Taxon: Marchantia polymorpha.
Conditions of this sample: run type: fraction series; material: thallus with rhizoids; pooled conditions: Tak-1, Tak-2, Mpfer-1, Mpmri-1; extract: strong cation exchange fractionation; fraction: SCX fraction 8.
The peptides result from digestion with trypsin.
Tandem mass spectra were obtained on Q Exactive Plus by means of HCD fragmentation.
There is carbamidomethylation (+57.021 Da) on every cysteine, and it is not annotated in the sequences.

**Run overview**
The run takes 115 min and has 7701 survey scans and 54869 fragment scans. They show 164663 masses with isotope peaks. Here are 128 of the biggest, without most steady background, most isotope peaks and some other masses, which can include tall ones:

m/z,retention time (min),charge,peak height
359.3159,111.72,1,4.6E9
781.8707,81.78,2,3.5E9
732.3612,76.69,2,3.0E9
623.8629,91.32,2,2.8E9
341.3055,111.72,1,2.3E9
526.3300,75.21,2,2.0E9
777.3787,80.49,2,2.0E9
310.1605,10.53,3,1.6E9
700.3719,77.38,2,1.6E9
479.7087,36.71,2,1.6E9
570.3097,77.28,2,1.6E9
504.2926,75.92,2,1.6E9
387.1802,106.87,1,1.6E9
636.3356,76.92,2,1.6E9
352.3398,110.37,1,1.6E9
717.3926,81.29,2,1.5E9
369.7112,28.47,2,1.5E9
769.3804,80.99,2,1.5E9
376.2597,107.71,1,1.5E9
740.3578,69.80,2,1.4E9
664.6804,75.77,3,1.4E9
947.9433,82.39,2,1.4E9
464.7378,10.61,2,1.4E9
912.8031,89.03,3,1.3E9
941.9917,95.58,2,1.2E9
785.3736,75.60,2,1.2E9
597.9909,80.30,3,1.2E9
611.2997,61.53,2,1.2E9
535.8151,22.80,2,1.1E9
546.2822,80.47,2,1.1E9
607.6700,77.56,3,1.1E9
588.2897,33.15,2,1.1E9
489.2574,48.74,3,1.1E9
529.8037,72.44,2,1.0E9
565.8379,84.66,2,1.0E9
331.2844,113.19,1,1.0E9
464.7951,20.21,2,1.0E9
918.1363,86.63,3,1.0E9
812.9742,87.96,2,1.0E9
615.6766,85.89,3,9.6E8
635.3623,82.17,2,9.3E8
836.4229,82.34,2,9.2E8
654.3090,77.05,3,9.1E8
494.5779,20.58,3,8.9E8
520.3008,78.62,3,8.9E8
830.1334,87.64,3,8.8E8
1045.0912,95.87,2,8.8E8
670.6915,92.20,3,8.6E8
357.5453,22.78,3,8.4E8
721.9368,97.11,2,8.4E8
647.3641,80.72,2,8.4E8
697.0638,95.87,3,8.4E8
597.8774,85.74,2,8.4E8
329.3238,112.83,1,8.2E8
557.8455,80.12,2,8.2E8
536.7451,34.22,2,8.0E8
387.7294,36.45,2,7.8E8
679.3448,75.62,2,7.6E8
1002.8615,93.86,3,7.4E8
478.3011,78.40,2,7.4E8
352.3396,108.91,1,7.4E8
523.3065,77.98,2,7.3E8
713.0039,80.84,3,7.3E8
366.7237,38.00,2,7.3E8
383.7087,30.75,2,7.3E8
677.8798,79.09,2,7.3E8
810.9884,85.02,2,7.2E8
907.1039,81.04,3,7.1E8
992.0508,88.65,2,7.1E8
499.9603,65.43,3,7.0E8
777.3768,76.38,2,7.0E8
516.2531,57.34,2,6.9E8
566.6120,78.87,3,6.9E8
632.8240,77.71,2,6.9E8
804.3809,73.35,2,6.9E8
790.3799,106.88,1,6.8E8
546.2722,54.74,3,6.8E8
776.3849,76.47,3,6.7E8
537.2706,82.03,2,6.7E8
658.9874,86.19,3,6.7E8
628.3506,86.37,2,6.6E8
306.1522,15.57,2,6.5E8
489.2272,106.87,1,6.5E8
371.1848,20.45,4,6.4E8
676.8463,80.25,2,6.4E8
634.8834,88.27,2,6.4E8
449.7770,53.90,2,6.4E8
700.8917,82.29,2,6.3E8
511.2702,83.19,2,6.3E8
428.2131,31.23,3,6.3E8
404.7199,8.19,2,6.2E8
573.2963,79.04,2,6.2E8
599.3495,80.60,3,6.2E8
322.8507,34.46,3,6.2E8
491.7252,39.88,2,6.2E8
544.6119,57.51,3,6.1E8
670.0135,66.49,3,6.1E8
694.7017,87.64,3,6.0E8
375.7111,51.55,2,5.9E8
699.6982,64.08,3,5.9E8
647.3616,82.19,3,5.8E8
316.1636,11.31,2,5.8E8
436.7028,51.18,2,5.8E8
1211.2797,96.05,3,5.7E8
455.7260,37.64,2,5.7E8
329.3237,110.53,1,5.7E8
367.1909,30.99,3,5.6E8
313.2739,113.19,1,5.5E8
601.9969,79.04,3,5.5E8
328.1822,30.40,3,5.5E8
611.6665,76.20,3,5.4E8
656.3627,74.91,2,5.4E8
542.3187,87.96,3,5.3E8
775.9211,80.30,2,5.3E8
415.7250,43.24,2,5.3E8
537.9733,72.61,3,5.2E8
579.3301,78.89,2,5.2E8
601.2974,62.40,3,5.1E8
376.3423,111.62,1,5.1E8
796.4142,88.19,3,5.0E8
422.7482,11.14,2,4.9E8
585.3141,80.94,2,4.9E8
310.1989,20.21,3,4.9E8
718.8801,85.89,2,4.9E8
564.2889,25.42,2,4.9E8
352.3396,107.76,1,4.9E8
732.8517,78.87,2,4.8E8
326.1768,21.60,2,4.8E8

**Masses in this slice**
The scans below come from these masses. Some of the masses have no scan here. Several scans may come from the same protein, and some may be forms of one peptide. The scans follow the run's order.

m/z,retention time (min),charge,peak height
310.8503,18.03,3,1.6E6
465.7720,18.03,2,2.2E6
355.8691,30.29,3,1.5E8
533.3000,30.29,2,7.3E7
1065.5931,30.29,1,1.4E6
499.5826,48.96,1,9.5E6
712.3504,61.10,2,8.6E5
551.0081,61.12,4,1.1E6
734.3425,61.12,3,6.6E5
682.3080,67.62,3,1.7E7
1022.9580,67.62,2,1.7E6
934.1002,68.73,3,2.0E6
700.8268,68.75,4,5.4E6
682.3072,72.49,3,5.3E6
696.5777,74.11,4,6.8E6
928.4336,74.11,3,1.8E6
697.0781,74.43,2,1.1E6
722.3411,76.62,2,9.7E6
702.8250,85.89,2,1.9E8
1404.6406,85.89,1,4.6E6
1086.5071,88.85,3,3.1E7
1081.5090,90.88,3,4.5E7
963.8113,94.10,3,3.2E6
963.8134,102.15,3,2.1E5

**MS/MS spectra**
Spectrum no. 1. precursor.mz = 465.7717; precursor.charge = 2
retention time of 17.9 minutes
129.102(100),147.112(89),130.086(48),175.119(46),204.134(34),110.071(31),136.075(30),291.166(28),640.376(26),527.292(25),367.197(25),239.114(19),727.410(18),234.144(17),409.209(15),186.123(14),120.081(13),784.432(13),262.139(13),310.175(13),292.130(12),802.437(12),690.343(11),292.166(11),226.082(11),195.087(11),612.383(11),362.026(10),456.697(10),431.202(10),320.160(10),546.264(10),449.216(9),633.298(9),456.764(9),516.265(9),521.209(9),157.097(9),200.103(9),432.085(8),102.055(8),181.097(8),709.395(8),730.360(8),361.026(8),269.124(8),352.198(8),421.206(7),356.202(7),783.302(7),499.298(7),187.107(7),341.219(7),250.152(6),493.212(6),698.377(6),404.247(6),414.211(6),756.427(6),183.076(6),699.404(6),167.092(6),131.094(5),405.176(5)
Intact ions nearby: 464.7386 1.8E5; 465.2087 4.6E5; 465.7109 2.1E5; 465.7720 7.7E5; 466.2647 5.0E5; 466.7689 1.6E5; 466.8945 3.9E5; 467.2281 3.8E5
Best candidate: ARDAILSGK
Est. probability: 0.99
Close rivals: none found
From: phosphoglycerate mutase (2,3-diphosphoglycerate-independent) (AXG93_2528s1830, A0A176WRA1)
Peak annotations: y1-H2O (129.102) | y1-NH3 (130.086) | y1 (147.112) | y2-H2O (186.123) | y2-NH3 (187.107) | y2 (204.134) | y3 (291.166) | y7++ (352.198) | y4 (404.247) | b4 (414.211) | precursor-H2O++ (456.764) | a5 (499.298) | b5 (527.292) | a6 (612.383) | b6 (640.376) | b7-H2O (709.395) | b7 (727.410) | b8 (784.432)

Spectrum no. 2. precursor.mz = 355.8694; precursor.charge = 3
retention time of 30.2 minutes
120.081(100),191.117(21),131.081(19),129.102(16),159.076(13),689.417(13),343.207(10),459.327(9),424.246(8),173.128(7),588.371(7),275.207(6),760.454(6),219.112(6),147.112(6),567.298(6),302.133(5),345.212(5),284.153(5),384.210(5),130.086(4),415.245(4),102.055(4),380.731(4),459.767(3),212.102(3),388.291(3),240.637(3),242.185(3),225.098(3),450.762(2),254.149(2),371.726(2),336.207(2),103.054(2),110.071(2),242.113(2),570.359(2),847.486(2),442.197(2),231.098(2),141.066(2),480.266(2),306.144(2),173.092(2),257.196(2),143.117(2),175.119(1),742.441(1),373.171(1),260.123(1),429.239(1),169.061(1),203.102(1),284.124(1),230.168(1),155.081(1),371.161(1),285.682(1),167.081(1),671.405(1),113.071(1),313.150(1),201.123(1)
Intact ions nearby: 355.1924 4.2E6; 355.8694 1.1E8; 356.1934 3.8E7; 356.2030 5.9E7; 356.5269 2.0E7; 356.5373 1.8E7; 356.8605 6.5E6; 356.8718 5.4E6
Best candidate: FASATEALKK
Est. probability: 0.99
Close rivals: none found
From: phosphoglycerate mutase (2,3-diphosphoglycerate-independent) (AXG93_2528s1830, A0A176WRA1)
Peak annotations: imm. E (102.055) | imm. F (120.081) | y1-H2O (129.102) | y1-NH3 (130.086) | internal AS-CO (131.081) | internal AS-H2O (141.066) | y1 (147.112) | internal AT-H2O (155.081) | internal AS (159.076) | internal AT (173.092) | a2 (191.117) | internal TE-CO (203.102) | b2 (219.112) | y4++ (230.168) | internal TE (231.098) | internal SAT-H2O (242.113) | internal LK (242.185) | y2-H2O (257.196) | internal SAT (260.123) | y2 (275.207) | internal ATE-H2O (284.124) | y5-H2O++ (285.682) | internal ATE (302.133) | b3 (306.144) | y6-H2O++ (336.207) | y6++ (345.212) | y7-H2O++ (371.726) | internal ATEA (373.171) | y7++ (380.731) | y3 (388.291) | y8-H2O++ (415.245) | y8++ (424.246) | y9-H2O++ (450.762) | y4 (459.327) | y9++ (459.767) | y5-H2O (570.359) | y5 (588.371) | y6-H2O (671.405) | y6 (689.417) | y7-H2O (742.441) | y7 (760.454) | y8 (847.486)

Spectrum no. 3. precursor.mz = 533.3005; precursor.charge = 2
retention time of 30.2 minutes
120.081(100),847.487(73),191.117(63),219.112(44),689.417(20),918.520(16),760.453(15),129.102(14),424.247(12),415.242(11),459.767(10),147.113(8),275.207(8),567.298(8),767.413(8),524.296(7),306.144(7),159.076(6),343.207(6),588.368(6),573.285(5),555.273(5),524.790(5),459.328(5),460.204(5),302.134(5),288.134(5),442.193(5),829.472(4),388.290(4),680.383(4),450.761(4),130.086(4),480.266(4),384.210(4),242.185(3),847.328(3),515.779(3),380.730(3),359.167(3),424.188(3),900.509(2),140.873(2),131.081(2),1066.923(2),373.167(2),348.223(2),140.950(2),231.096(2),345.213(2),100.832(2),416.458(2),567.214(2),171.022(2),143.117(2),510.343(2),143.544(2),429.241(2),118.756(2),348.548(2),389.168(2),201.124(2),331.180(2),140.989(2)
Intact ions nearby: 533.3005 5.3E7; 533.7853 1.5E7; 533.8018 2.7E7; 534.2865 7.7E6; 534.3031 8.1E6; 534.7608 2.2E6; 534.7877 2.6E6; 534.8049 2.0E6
Same neutral mass as scan 2, in a different charge state and at about the same time. Recurring here: that scan's y5, y6, y6++, y7, y7++, y8, y8++ and y9++.
Best candidate: FASATEALKK
Est. probability: 0.99
Close rivals: none found
From: phosphoglycerate mutase (2,3-diphosphoglycerate-independent) (AXG93_2528s1830, A0A176WRA1)
Peak annotations: imm. F (120.081) | y1-H2O (129.102) | y1-NH3 (130.086) | internal AS-CO (131.081) | y1 (147.113) | internal AS (159.076) | a2 (191.117) | b2 (219.112) | internal TE (231.096) | internal LK (242.185) | y2 (275.207) | b3-H2O (288.134) | internal ATE (302.134) | b3 (306.144) | y6++ (345.213) | b4-H2O (359.167) | y7++ (380.730) | y3 (388.290) | internal SATE (389.168) | y8-H2O++ (415.242) | y8++ (424.247) | y9-H2O++ (450.761) | y4 (459.328) | y9++ (459.767) | precursor-H2O++ (524.296) | precursor-NH3++ (524.790) | y5 (588.368) | y6 (689.417) | y7 (760.453) | y8-H2O (829.472) | y8 (847.487) | y9-H2O (900.509) | y9 (918.520)
Looks chimeric with: EGISISHPAR, charge 2, m/z 533.79; its peaks: y3 (343.207) | y4 (480.266) | y5 (567.298) | y6 (680.383) | y7 (767.413)

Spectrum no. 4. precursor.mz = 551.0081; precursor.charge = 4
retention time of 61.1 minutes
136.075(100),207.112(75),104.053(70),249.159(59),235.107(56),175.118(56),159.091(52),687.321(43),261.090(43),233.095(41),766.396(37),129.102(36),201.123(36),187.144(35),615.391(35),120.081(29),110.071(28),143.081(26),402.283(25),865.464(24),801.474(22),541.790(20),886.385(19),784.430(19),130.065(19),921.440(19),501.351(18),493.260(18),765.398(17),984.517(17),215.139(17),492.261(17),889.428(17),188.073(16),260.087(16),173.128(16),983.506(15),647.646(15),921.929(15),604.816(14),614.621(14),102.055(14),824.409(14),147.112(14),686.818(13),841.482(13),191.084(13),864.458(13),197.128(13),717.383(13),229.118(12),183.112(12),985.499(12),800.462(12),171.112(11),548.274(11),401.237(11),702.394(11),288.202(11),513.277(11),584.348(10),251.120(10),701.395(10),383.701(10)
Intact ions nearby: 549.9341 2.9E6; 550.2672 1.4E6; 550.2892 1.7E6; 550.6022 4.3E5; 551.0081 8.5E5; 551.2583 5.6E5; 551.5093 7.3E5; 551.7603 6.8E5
Best candidate: MEVTM[Oxidation]DRYENDWNVVKR
Est. probability: 0.90
Close rivals: none found
From: phosphoglycerate mutase (2,3-diphosphoglycerate-independent) (AXG93_2528s1830, A0A176WRA1)
Peak annotations: imm. E (102.055) | imm. M (104.053) | imm. Y (136.075) | imm. W (159.091) | y1 (175.118) | a2 (233.095) | b2 (261.090) | y6++ (401.237) | y3 (402.283) | y4 (501.351) | y14+++ (614.621) | y5 (615.391) | y15+++ (647.646) | y6 (801.474) | y14-CH4SO++ (889.428) | y14++ (921.440)

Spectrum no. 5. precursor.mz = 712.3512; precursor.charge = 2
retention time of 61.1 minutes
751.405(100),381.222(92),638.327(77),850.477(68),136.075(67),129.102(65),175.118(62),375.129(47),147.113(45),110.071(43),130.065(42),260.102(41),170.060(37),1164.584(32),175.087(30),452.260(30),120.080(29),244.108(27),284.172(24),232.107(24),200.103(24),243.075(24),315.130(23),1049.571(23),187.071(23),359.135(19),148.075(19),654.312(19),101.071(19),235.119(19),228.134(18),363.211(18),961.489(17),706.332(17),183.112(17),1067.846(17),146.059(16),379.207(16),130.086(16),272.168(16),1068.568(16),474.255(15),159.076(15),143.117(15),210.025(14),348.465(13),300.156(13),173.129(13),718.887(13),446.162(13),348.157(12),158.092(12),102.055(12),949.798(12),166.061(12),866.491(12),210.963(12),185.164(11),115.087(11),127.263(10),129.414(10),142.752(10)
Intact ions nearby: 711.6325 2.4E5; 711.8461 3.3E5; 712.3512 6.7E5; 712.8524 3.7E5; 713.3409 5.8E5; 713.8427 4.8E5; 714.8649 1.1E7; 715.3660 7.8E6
Best candidate: GW[Oxidation]DAQVLGEAPHK
Est. probability: 0.75
Close rivals: something else (0.25)
From: phosphoglycerate mutase (2,3-diphosphoglycerate-independent) (AXG93_2528s1830, A0A176WRA1), if the peptide is right
Peak annotations: imm. Q (101.071) | imm. E (102.055) | imm. H (110.071) | y1-H2O (129.102) | y1-NH3 (130.086) | y1 (147.113) | internal DA-CO (159.076) | internal DA (187.071) | internal AQ (200.103) | internal QV (228.134) | a2 (232.107) | internal PH (235.119) | b2 (260.102) | y2 (284.172) | internal LGE (300.156) | internal DAQ (315.130) | y3-H2O (363.211) | b3 (375.129) | y3 (381.222) | b4 (446.162) | y4 (452.260) | y6 (638.327) | y7 (751.405) | y8 (850.477) | y10 (1049.571)

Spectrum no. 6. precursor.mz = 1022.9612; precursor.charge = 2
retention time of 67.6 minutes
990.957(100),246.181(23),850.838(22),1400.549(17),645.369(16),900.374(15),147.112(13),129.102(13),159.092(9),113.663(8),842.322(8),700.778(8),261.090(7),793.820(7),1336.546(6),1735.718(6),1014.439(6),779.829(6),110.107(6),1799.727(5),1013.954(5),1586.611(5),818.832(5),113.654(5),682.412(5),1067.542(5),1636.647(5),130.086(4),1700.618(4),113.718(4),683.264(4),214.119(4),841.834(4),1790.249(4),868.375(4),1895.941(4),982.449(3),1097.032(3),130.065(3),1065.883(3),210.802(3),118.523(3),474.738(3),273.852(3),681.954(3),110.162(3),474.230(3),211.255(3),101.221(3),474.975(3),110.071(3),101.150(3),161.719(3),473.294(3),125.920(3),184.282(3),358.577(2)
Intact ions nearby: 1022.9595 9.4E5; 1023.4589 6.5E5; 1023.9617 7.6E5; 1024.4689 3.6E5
Relative to scan 4, the neutral mass is about 156.10 Da lighter. Recurring here: scan 4's b2. Shifted by that mass: that scan's y3 to 246.181 (y2 here), y6 to 645.369 (y5 here).
Best candidate: MEVTM[Oxidation]DRYENDWNVVK
Est. probability: 0.90
Close rivals: none found
From: phosphoglycerate mutase (2,3-diphosphoglycerate-independent) (AXG93_2528s1830, A0A176WRA1)
Peak annotations: y1-H2O (129.102) | y1-NH3 (130.086) | y1 (147.112) | imm. W (159.092) | internal NV (214.119) | y2 (246.181) | b2 (261.090) | y5 (645.369) | b11++ (700.778) | b12++ (793.820) | b13-H2O++ (841.834) | b13-NH3++ (842.322) | b13++ (850.838) | b14++ (900.374) | precursor-CH4SO++ (990.957) | precursor-H2O++ (1013.954) | precursor-NH3++ (1014.439) | b11-CH4SO (1336.546) | b11 (1400.549) | b12 (1586.611) | b14 (1799.727)

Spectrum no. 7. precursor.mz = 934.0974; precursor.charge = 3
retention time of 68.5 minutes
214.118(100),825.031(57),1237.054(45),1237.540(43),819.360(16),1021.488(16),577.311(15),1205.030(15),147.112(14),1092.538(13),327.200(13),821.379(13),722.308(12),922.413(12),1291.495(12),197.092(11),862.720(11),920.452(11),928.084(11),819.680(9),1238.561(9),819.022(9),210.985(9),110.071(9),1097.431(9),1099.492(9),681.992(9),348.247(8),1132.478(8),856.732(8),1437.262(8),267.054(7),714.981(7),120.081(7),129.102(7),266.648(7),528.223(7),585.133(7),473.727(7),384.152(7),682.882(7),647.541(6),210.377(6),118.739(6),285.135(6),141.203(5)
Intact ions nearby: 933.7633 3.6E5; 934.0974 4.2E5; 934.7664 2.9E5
Best candidate: VNLPN[Deamidated]GDM[Oxidation]VGHTGDFHATVVGCATADK
Est. probability: 0.55
Close rivals: VNLPNGDM[Oxidation]VGHTGDFHATVVGCATADK with an M+1 precursor (0.30); something else (0.15)
From: phosphoglycerate mutase (2,3-diphosphoglycerate-independent) (AXG93_2528s1830, A0A176WRA1)
Peak annotations (best match): imm. H (110.071) | imm. F (120.081) | y1-H2O (129.102) | y1 (147.112) | b2-NH3 (197.092) | b2 (214.118) | internal FH (285.135) | b3 (327.200) | y7 (722.308) | y8 (821.379) | y9 (920.452) | y18++ (922.413) | precursor-H2O+++ (928.084) | y10 (1021.488) | y11 (1092.538) | y24++ (1237.540)

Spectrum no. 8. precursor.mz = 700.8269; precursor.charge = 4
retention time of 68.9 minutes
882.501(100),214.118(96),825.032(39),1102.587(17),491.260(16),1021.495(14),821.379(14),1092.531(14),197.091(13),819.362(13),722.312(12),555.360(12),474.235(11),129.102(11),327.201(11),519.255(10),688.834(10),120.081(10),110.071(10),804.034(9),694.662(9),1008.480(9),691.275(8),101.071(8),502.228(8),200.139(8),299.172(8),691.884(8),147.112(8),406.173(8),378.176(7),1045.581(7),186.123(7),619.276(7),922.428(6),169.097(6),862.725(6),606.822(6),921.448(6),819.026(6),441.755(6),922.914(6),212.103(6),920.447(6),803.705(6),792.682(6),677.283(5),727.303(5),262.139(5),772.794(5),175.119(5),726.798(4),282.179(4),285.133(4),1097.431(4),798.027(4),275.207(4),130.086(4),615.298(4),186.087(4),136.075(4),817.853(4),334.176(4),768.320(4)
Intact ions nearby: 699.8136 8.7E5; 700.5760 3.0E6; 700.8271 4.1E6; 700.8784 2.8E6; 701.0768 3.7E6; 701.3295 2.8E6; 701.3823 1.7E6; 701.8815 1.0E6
Best candidate: VNLPNGDM[Oxidation]VGHTGDFHATVVGCATADK with an M+1 precursor
Est. probability: 0.85
Close rivals: something else (0.15)
From: phosphoglycerate mutase (2,3-diphosphoglycerate-independent) (AXG93_2528s1830, A0A176WRA1)
Peak annotations: imm. H (110.071) | imm. F (120.081) | y1-H2O (129.102) | y1-NH3 (130.086) | y1 (147.112) | a2 (186.123) | b2-NH3 (197.091) | internal PN (212.103) | b2 (214.118) | y2 (262.139) | internal FH (285.133) | b3 (327.201) | y12++ (615.298) | y13++ (688.834) | y7 (722.312) | y23+++ (792.682) | y8 (821.379) | y24+++ (825.032) | y25+++ (862.725) | y9 (920.447) | y9 M+1 (921.448) | y18++ (922.428) | y10 (1021.495) | y11 (1092.531)

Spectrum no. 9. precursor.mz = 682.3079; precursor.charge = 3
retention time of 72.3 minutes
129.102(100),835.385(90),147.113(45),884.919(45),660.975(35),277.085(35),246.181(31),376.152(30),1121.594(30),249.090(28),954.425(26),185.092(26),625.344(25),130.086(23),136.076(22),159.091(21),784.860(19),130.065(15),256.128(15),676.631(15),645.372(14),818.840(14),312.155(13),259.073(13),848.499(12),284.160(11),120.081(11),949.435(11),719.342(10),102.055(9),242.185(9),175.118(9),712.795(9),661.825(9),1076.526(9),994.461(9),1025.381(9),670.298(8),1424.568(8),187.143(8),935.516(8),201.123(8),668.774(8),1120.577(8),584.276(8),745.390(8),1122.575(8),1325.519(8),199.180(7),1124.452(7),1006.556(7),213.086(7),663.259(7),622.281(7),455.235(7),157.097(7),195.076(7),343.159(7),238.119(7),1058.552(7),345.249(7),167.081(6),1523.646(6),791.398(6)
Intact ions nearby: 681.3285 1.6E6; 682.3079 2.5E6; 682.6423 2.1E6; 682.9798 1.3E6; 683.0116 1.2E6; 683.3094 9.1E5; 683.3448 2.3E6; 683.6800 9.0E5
Same neutral mass as scan 6, in a different charge state, but 5 min later. A modification may sit on another residue here, which would move the fragments between the two sites. The peaks in common include scan 6's y1, y2 and y5.
Best candidate: M[Oxidation]EVTMDRYENDWNVVK
Est. probability: 0.99
Close rivals: none found
From: phosphoglycerate mutase (2,3-diphosphoglycerate-independent) (AXG93_2528s1830, A0A176WRA1)
Peak annotations: imm. E (102.055) | y1-H2O (129.102) | y1-NH3 (130.086) | imm. Y (136.076) | y1 (147.113) | imm. W (159.091) | internal VT (201.123) | b2-CH4SO (213.086) | y2 (246.181) | a2 (249.090) | b2-H2O (259.073) | b2 (277.085) | b3-CH4SO (312.155) | y3 (345.249) | b3 (376.152) | y5 (645.372) | precursor-CH4SO+++ (660.975) | y10++ (661.825) | precursor-NH3+++ (676.631) | y11++ (719.342) | y12++ (784.860) | y13++ (835.385) | y14++ (884.919) | y15++ (949.435)

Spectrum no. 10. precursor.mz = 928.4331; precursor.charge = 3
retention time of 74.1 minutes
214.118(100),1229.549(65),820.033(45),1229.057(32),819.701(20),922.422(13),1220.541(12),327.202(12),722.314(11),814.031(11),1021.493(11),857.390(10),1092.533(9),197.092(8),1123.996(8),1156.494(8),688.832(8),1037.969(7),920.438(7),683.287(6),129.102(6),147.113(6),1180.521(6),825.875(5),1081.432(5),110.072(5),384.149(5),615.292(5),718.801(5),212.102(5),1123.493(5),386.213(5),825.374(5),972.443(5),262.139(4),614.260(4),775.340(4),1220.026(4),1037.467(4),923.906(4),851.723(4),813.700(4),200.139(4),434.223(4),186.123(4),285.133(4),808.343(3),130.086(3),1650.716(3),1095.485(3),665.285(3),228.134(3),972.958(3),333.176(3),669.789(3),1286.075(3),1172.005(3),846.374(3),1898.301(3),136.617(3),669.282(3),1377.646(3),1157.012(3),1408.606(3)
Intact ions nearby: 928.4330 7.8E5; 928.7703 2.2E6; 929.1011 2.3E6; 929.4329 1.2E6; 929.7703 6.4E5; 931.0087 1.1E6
Best candidate: VNLPNGDMVGHTGDFHATVVGCATADK
Est. probability: 0.99
Close rivals: none found
From: phosphoglycerate mutase (2,3-diphosphoglycerate-independent) (AXG93_2528s1830, A0A176WRA1)
Peak annotations: imm. H (110.072) | y1-H2O (129.102) | y1-NH3 (130.086) | y1 (147.113) | a2 (186.123) | b2-NH3 (197.092) | internal NL-CO (200.139) | internal PN (212.102) | b2 (214.118) | internal NL (228.134) | y2 (262.139) | internal FH (285.133) | b3 (327.202) | y3 (333.176) | internal PNGD (384.149) | y4 (434.223) | internal PNGDMV (614.260) | y12++ (615.292) | y6 (665.285) | y13++ (688.832) | y7 (722.314) | y24+++ (819.701) | y24+++ M+1 (820.033) | y16++ (825.374) | y16++ M+1 (825.875) | b16++ (846.374) | y25+++ (857.390) | y9 (920.438) | y18++ (922.422) | b18-NH3++ (923.906) | b19-H2O++ (972.958) | y10 (1021.493) | y20++ (1037.467) | y20++ M+1 (1037.969) | y11 (1092.533) | y22++ (1123.493) | y22++ M+1 (1123.996) | y23-NH3++ (1172.005) | y23++ (1180.521) | y24-H2O++ (1220.026) | y24-NH3++ (1220.541) | y24++ (1229.057) | y24++ M+1 (1229.549)

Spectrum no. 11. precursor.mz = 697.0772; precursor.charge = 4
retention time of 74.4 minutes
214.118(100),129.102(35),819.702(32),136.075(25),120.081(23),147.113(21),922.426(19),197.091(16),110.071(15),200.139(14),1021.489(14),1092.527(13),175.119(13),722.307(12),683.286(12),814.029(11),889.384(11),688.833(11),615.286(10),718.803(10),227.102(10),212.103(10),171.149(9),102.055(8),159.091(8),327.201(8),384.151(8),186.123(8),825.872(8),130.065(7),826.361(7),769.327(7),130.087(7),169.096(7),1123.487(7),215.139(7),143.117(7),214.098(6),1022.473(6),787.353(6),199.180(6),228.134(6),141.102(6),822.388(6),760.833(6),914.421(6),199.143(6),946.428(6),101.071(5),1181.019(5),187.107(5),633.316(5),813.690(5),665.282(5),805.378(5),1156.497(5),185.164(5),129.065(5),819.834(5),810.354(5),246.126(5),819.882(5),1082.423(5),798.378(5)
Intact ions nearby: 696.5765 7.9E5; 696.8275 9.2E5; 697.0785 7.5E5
Best candidate: VNLPN[Deamidated]GDMVGHTGDFHATVVGCATADK with an M+1 precursor
Est. probability: 0.50
Close rivals: VNLPNGDMVGHTGDFHATVVGCATADK with an M+2 precursor (0.40)
From: phosphoglycerate mutase (2,3-diphosphoglycerate-independent) (AXG93_2528s1830, A0A176WRA1)
Peak annotations (best match): imm. H (110.071) | imm. F (120.081) | y1-H2O (129.102) | y1-NH3 (130.087) | y1 (147.113) | internal VV-CO (171.149) | a2 (186.123) | b2-NH3 (197.091) | internal VV (199.143) | internal NL-CO (200.139) | b2 (214.118) | internal NL (228.134) | b3 (327.201) | y18+++ (615.286) | y6 (665.282) | y13++ (688.833) | y7 (722.307) | b15-H2O++ (769.327) | y18++ (922.426) | y10 (1021.489) | y11 (1092.527) | y22++ (1123.487) | y23++ (1181.019)

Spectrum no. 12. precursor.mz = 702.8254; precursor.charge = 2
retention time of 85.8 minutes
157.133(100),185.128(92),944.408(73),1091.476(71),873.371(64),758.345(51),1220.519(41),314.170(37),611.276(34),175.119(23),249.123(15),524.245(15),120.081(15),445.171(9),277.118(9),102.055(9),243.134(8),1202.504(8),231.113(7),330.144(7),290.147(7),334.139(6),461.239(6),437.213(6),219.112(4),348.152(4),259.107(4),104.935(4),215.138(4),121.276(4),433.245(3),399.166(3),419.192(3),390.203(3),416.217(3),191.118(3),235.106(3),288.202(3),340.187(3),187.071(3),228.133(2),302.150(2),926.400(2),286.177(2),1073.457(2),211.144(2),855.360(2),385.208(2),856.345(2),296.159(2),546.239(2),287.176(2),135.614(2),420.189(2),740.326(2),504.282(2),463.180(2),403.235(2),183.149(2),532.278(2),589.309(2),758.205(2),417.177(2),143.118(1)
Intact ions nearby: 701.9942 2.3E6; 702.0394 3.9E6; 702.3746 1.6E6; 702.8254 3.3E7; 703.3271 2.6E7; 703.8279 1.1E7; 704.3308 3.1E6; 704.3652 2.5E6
Best candidate: ALEFADFSSFDR
Est. probability: 0.99
Close rivals: none found
From: phosphoglycerate mutase (2,3-diphosphoglycerate-independent) (AXG93_2528s1830, A0A176WRA1)
Peak annotations: imm. E (102.055) | imm. F (120.081) | a2 (157.133) | y1 (175.119) | b2 (185.128) | internal AD (187.071) | internal FA-CO (191.118) | internal LE-CO (215.138) | internal FA (219.112) | internal FS (235.106) | internal LE (243.134) | internal EF-CO (249.123) | internal EF-H2O (259.107) | internal EF (277.118) | a3 (286.177) | y2 (290.147) | b3-H2O (296.159) | b3 (314.170) | internal EFA-H2O (330.144) | internal FAD (334.139) | internal EFA (348.152) | internal LEF (390.203) | y3-NH3 (420.189) | a4 (433.245) | y3 (437.213) | b4 (461.239) | internal EFAD (463.180) | a5 (504.282) | y4 (524.245) | b5 (532.278) | y9++ (546.239) | y5 (611.276) | y6 (758.345) | y7-H2O (855.360) | y7-NH3 (856.345) | y7 (873.371) | y8-H2O (926.400) | y8 (944.408) | y9-H2O (1073.457) | y9 (1091.476) | y10-H2O (1202.504) | y10 (1220.519)

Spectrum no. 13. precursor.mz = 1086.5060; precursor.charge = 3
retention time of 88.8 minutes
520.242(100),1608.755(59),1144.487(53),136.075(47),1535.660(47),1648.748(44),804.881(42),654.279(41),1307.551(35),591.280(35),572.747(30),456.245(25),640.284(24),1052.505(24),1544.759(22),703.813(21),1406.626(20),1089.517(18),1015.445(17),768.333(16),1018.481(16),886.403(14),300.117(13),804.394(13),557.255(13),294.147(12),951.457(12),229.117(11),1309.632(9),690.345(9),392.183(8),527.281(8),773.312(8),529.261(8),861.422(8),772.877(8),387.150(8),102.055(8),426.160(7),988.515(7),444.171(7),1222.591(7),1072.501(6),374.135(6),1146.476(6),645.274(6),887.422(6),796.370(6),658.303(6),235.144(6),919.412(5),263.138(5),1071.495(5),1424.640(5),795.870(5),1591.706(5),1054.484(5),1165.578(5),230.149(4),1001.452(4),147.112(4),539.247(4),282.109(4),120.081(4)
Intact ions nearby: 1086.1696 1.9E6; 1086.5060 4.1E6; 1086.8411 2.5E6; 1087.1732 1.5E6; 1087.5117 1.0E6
Best candidate: SGQFSHELEEYVEIPSDSGITFNVAPEM[Oxidation]K with an M+1 precursor
Est. probability: 0.98
Close rivals: none found
From: phosphoglycerate mutase (2,3-diphosphoglycerate-independent) (AXG93_2528s1830, A0A176WRA1)
Peak annotations: imm. E (102.055) | imm. F (120.081) | imm. Y (136.075) | y1 (147.112) | internal VE (229.117) | y2-CH4SO (230.149) | internal YV-CO (235.144) | internal YV (263.138) | internal PSD-H2O (282.109) | y2 (294.147) | internal PSD (300.117) | internal PEM[Oxidation] (374.135) | internal PSDS (387.150) | internal EYV (392.183) | internal PSDSG (444.171) | y4-CH4SO (456.245) | y4 (520.242) | y5-CH4SO (527.281) | internal PSDSGI (557.255) | b10++ (572.747) | y5 (591.280) | b11-H2O++ (645.274) | b11++ (654.279) | y6 (690.345) | b12++ (703.813) | b13++ (768.333) | y15-CH4SO++ (772.877) | b7 (773.312) | y15-H2O++ (795.870) | y15-NH3++ (796.370) | y7 (804.394) | y15++ (804.881) | y16++ (861.422) | b8 (886.403) | y8 (951.457) | b9 (1015.445) | y9 (1052.505) | b10 (1144.487) | y10 (1165.578) | b11 (1307.551) | y12 (1309.632) | b12 (1406.626) | b13 (1535.660) | y15-CH4SO (1544.759) | y15 (1608.755) | b14 (1648.748)

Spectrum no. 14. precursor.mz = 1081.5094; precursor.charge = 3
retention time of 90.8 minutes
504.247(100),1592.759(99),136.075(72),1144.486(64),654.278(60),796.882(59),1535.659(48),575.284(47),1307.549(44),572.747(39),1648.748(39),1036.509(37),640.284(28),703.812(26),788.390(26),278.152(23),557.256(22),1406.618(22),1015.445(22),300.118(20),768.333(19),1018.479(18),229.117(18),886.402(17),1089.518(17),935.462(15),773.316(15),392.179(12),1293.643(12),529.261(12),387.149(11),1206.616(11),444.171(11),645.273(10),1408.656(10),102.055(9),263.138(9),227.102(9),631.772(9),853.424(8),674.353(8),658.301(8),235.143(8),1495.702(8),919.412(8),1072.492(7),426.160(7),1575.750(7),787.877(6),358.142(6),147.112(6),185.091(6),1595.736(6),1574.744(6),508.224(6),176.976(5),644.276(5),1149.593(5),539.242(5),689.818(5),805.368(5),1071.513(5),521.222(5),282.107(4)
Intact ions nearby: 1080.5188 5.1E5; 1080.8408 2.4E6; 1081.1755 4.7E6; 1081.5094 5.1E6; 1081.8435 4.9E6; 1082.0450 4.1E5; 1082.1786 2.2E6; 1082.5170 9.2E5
Best candidate: SGQFSHELEEYVEIPSDSGITFNVAPEMK with an M+2 precursor
Est. probability: 0.99
Close rivals: none found
From: phosphoglycerate mutase (2,3-diphosphoglycerate-independent) (AXG93_2528s1830, A0A176WRA1)
Peak annotations: imm. E (102.055) | imm. Y (136.075) | y1 (147.112) | internal PS (185.091) | internal PE (227.102) | internal VE (229.117) | internal YV-CO (235.143) | internal YV (263.138) | y2 (278.152) | internal PSD-H2O (282.107) | internal PSD (300.118) | internal PEM (358.142) | internal PSDS (387.149) | internal EYV (392.179) | internal PSDSG (444.171) | y4 (504.247) | b9++ (508.224) | internal EEYV (521.222) | internal PSDSGI (557.256) | b10++ (572.747) | y5 (575.284) | b6 (644.276) | b11-H2O++ (645.273) | b11++ (654.278) | y6 (674.353) | b12++ (703.812) | b13++ (768.333) | b7 (773.316) | y15-H2O++ (787.877) | y7 (788.390) | y15++ (796.882) | y16++ (853.424) | b8 (886.402) | y8 (935.462) | b9 (1015.445) | y9 (1036.509) | b10 (1144.486) | y10 (1149.593) | y11 (1206.616) | y12 (1293.643) | b11 (1307.549) | b12 (1406.618) | y14 (1495.702) | b13 (1535.659) | y15-H2O (1574.744) | y15-H2O M+1 (1575.750) | y15 (1592.759) | b14 (1648.748)

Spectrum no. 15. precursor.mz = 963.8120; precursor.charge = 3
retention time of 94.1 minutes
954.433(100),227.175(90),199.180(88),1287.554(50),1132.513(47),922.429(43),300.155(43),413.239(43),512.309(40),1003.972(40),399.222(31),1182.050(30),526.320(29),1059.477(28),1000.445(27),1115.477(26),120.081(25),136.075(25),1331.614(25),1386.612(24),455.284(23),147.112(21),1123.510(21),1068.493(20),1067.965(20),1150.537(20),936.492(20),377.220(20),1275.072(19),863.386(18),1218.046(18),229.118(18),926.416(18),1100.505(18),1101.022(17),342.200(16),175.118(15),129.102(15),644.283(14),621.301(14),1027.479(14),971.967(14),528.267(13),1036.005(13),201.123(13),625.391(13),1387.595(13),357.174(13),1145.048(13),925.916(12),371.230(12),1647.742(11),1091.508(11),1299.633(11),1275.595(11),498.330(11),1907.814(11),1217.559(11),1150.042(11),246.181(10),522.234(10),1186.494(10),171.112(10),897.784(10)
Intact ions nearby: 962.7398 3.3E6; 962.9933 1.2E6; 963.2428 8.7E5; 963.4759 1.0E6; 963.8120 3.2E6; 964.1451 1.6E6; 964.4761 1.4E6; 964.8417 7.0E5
Best candidate: IILDAVEQVGGM[Oxidation]FLVTADHGNAEDMVK with an M+1 precursor
Est. probability: 0.99
Close rivals: none found
From: phosphoglycerate mutase (2,3-diphosphoglycerate-independent) (AXG93_2528s1830, A0A176WRA1)
Peak annotations: imm. F (120.081) | y1-H2O (129.102) | y1 (147.112) | internal AV (171.112) | a2 (199.180) | internal VT (201.123) | b2 (227.175) | internal LD (229.118) | y2 (246.181) | internal LDA (300.155) | internal ILD (342.200) | internal VEQ (357.174) | y3 (377.220) | internal LDAV (399.222) | internal ILDA (413.239) | b4 (455.284) | a5 (498.330) | b5 (526.320) | b6 (625.391) | y12++ (644.283) | y8 (863.386) | y18-CH4SO++ (922.429) | y17++ (925.916) | y17++ M+1 (926.416) | y18++ (954.433) | y19-CH4SO++ (971.967) | y9 (1000.445) | y19++ (1003.972) | y20-NH3++ (1059.477) | y10 (1115.477) | y21-H2O++ (1123.510) | y21++ (1132.513) | y22-CH4SO++ (1150.042) | y22-CH4SO++ M+1 (1150.537) | y22++ (1182.050) | y11 (1186.494) | y23++ (1217.559) | y24++ (1275.072) | y12 (1287.554) | y25++ (1331.614) | y13 (1386.612)

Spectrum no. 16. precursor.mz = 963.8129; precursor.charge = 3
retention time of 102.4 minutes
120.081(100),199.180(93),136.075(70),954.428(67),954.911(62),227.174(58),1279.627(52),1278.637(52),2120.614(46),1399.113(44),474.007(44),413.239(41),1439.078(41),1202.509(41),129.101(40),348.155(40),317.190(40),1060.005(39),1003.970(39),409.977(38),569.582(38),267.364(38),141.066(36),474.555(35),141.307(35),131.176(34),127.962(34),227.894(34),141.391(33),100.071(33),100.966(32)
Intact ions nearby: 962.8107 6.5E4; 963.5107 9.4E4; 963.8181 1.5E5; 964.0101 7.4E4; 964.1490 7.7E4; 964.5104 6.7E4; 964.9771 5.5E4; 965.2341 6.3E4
Best candidate: IILDAVEQVGGMFLVTADHGNAEDM[Oxidation]VK with an M+1 precursor
Est. probability: 0.50
Close rivals: IILDAVEQVGGMFLVTADH[Oxidation]GNAEDMVK with an M+1 precursor (0.05); something else (0.45)
From: phosphoglycerate mutase (2,3-diphosphoglycerate-independent) (AXG93_2528s1830, A0A176WRA1), if the peptide is right
Peak annotations (best match): imm. F (120.081) | y1-H2O (129.101) | a2 (199.180) | b2 (227.174) | internal ILDA (413.239) | y18++ (954.428) | y19++ (1003.970) | y11 (1202.509)

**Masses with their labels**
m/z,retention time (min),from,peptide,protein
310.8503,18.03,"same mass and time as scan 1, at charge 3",ARDAILSGK,"phosphoglycerate mutase (2,3-diphosphoglycerate-independent) (A0A176WRA1)"
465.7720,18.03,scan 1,ARDAILSGK,"phosphoglycerate mutase (2,3-diphosphoglycerate-independent) (A0A176WRA1)"
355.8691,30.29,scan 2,FASATEALKK,"phosphoglycerate mutase (2,3-diphosphoglycerate-independent) (A0A176WRA1)"
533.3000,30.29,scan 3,FASATEALKK,"phosphoglycerate mutase (2,3-diphosphoglycerate-independent) (A0A176WRA1)"
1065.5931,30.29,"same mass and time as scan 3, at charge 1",FASATEALKK,"phosphoglycerate mutase (2,3-diphosphoglycerate-independent) (A0A176WRA1)"
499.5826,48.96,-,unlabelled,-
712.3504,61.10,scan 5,GW[Oxidation]DAQVLGEAPHK (uncertain),"phosphoglycerate mutase (2,3-diphosphoglycerate-independent) (A0A176WRA1), if the peptide is right"
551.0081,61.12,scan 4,MEVTM[Oxidation]DRYENDWNVVKR,"phosphoglycerate mutase (2,3-diphosphoglycerate-independent) (A0A176WRA1)"
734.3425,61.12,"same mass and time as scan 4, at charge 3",MEVTM[Oxidation]DRYENDWNVVKR,"phosphoglycerate mutase (2,3-diphosphoglycerate-independent) (A0A176WRA1)"
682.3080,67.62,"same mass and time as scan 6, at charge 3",MEVTM[Oxidation]DRYENDWNVVK,"phosphoglycerate mutase (2,3-diphosphoglycerate-independent) (A0A176WRA1)"
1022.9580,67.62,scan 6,MEVTM[Oxidation]DRYENDWNVVK,"phosphoglycerate mutase (2,3-diphosphoglycerate-independent) (A0A176WRA1)"
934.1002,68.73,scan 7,VNLPN[Deamidated]GDM[Oxidation]VGHTGDFHATVVGCATADK (uncertain),"phosphoglycerate mutase (2,3-diphosphoglycerate-independent) (A0A176WRA1)"
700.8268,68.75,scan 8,VNLPNGDM[Oxidation]VGHTGDFHATVVGCATADK with an M+1 precursor,"phosphoglycerate mutase (2,3-diphosphoglycerate-independent) (A0A176WRA1)"
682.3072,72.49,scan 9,M[Oxidation]EVTMDRYENDWNVVK,"phosphoglycerate mutase (2,3-diphosphoglycerate-independent) (A0A176WRA1)"
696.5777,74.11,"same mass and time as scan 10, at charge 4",VNLPNGDMVGHTGDFHATVVGCATADK,"phosphoglycerate mutase (2,3-diphosphoglycerate-independent) (A0A176WRA1)"
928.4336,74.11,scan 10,VNLPNGDMVGHTGDFHATVVGCATADK,"phosphoglycerate mutase (2,3-diphosphoglycerate-independent) (A0A176WRA1)"
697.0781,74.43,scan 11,VNLPN[Deamidated]GDMVGHTGDFHATVVGCATADK with an M+1 precursor (uncertain),"phosphoglycerate mutase (2,3-diphosphoglycerate-independent) (A0A176WRA1)"
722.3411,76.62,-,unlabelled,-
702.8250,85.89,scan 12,ALEFADFSSFDR,"phosphoglycerate mutase (2,3-diphosphoglycerate-independent) (A0A176WRA1)"
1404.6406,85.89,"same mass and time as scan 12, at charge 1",ALEFADFSSFDR,"phosphoglycerate mutase (2,3-diphosphoglycerate-independent) (A0A176WRA1)"
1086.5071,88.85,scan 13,SGQFSHELEEYVEIPSDSGITFNVAPEM[Oxidation]K with an M+1 precursor,"phosphoglycerate mutase (2,3-diphosphoglycerate-independent) (A0A176WRA1)"
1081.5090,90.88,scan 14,SGQFSHELEEYVEIPSDSGITFNVAPEMK with an M+2 precursor,"phosphoglycerate mutase (2,3-diphosphoglycerate-independent) (A0A176WRA1)"
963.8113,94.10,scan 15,IILDAVEQVGGM[Oxidation]FLVTADHGNAEDMVK with an M+1 precursor,"phosphoglycerate mutase (2,3-diphosphoglycerate-independent) (A0A176WRA1)"
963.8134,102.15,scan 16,IILDAVEQVGGMFLVTADHGNAEDM[Oxidation]VK with an M+1 precursor (only a guess),"phosphoglycerate mutase (2,3-diphosphoglycerate-independent) (A0A176WRA1), if the peptide is right"

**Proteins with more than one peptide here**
- Scans 1, 2, 3, 4, 6, 7, 8, 9, 10, 11, 12, 13, 14 and 15: 8 peptides of phosphoglycerate mutase (2,3-diphosphoglycerate-independent) (AXG93_2528s1830, A0A176WRA1). These scans cover residues 203-219, 233-242, 293-304, 371-399, 407-415, 421-447 and 451-477 of its 567 residues. Scans 5 and 16 may belong here too.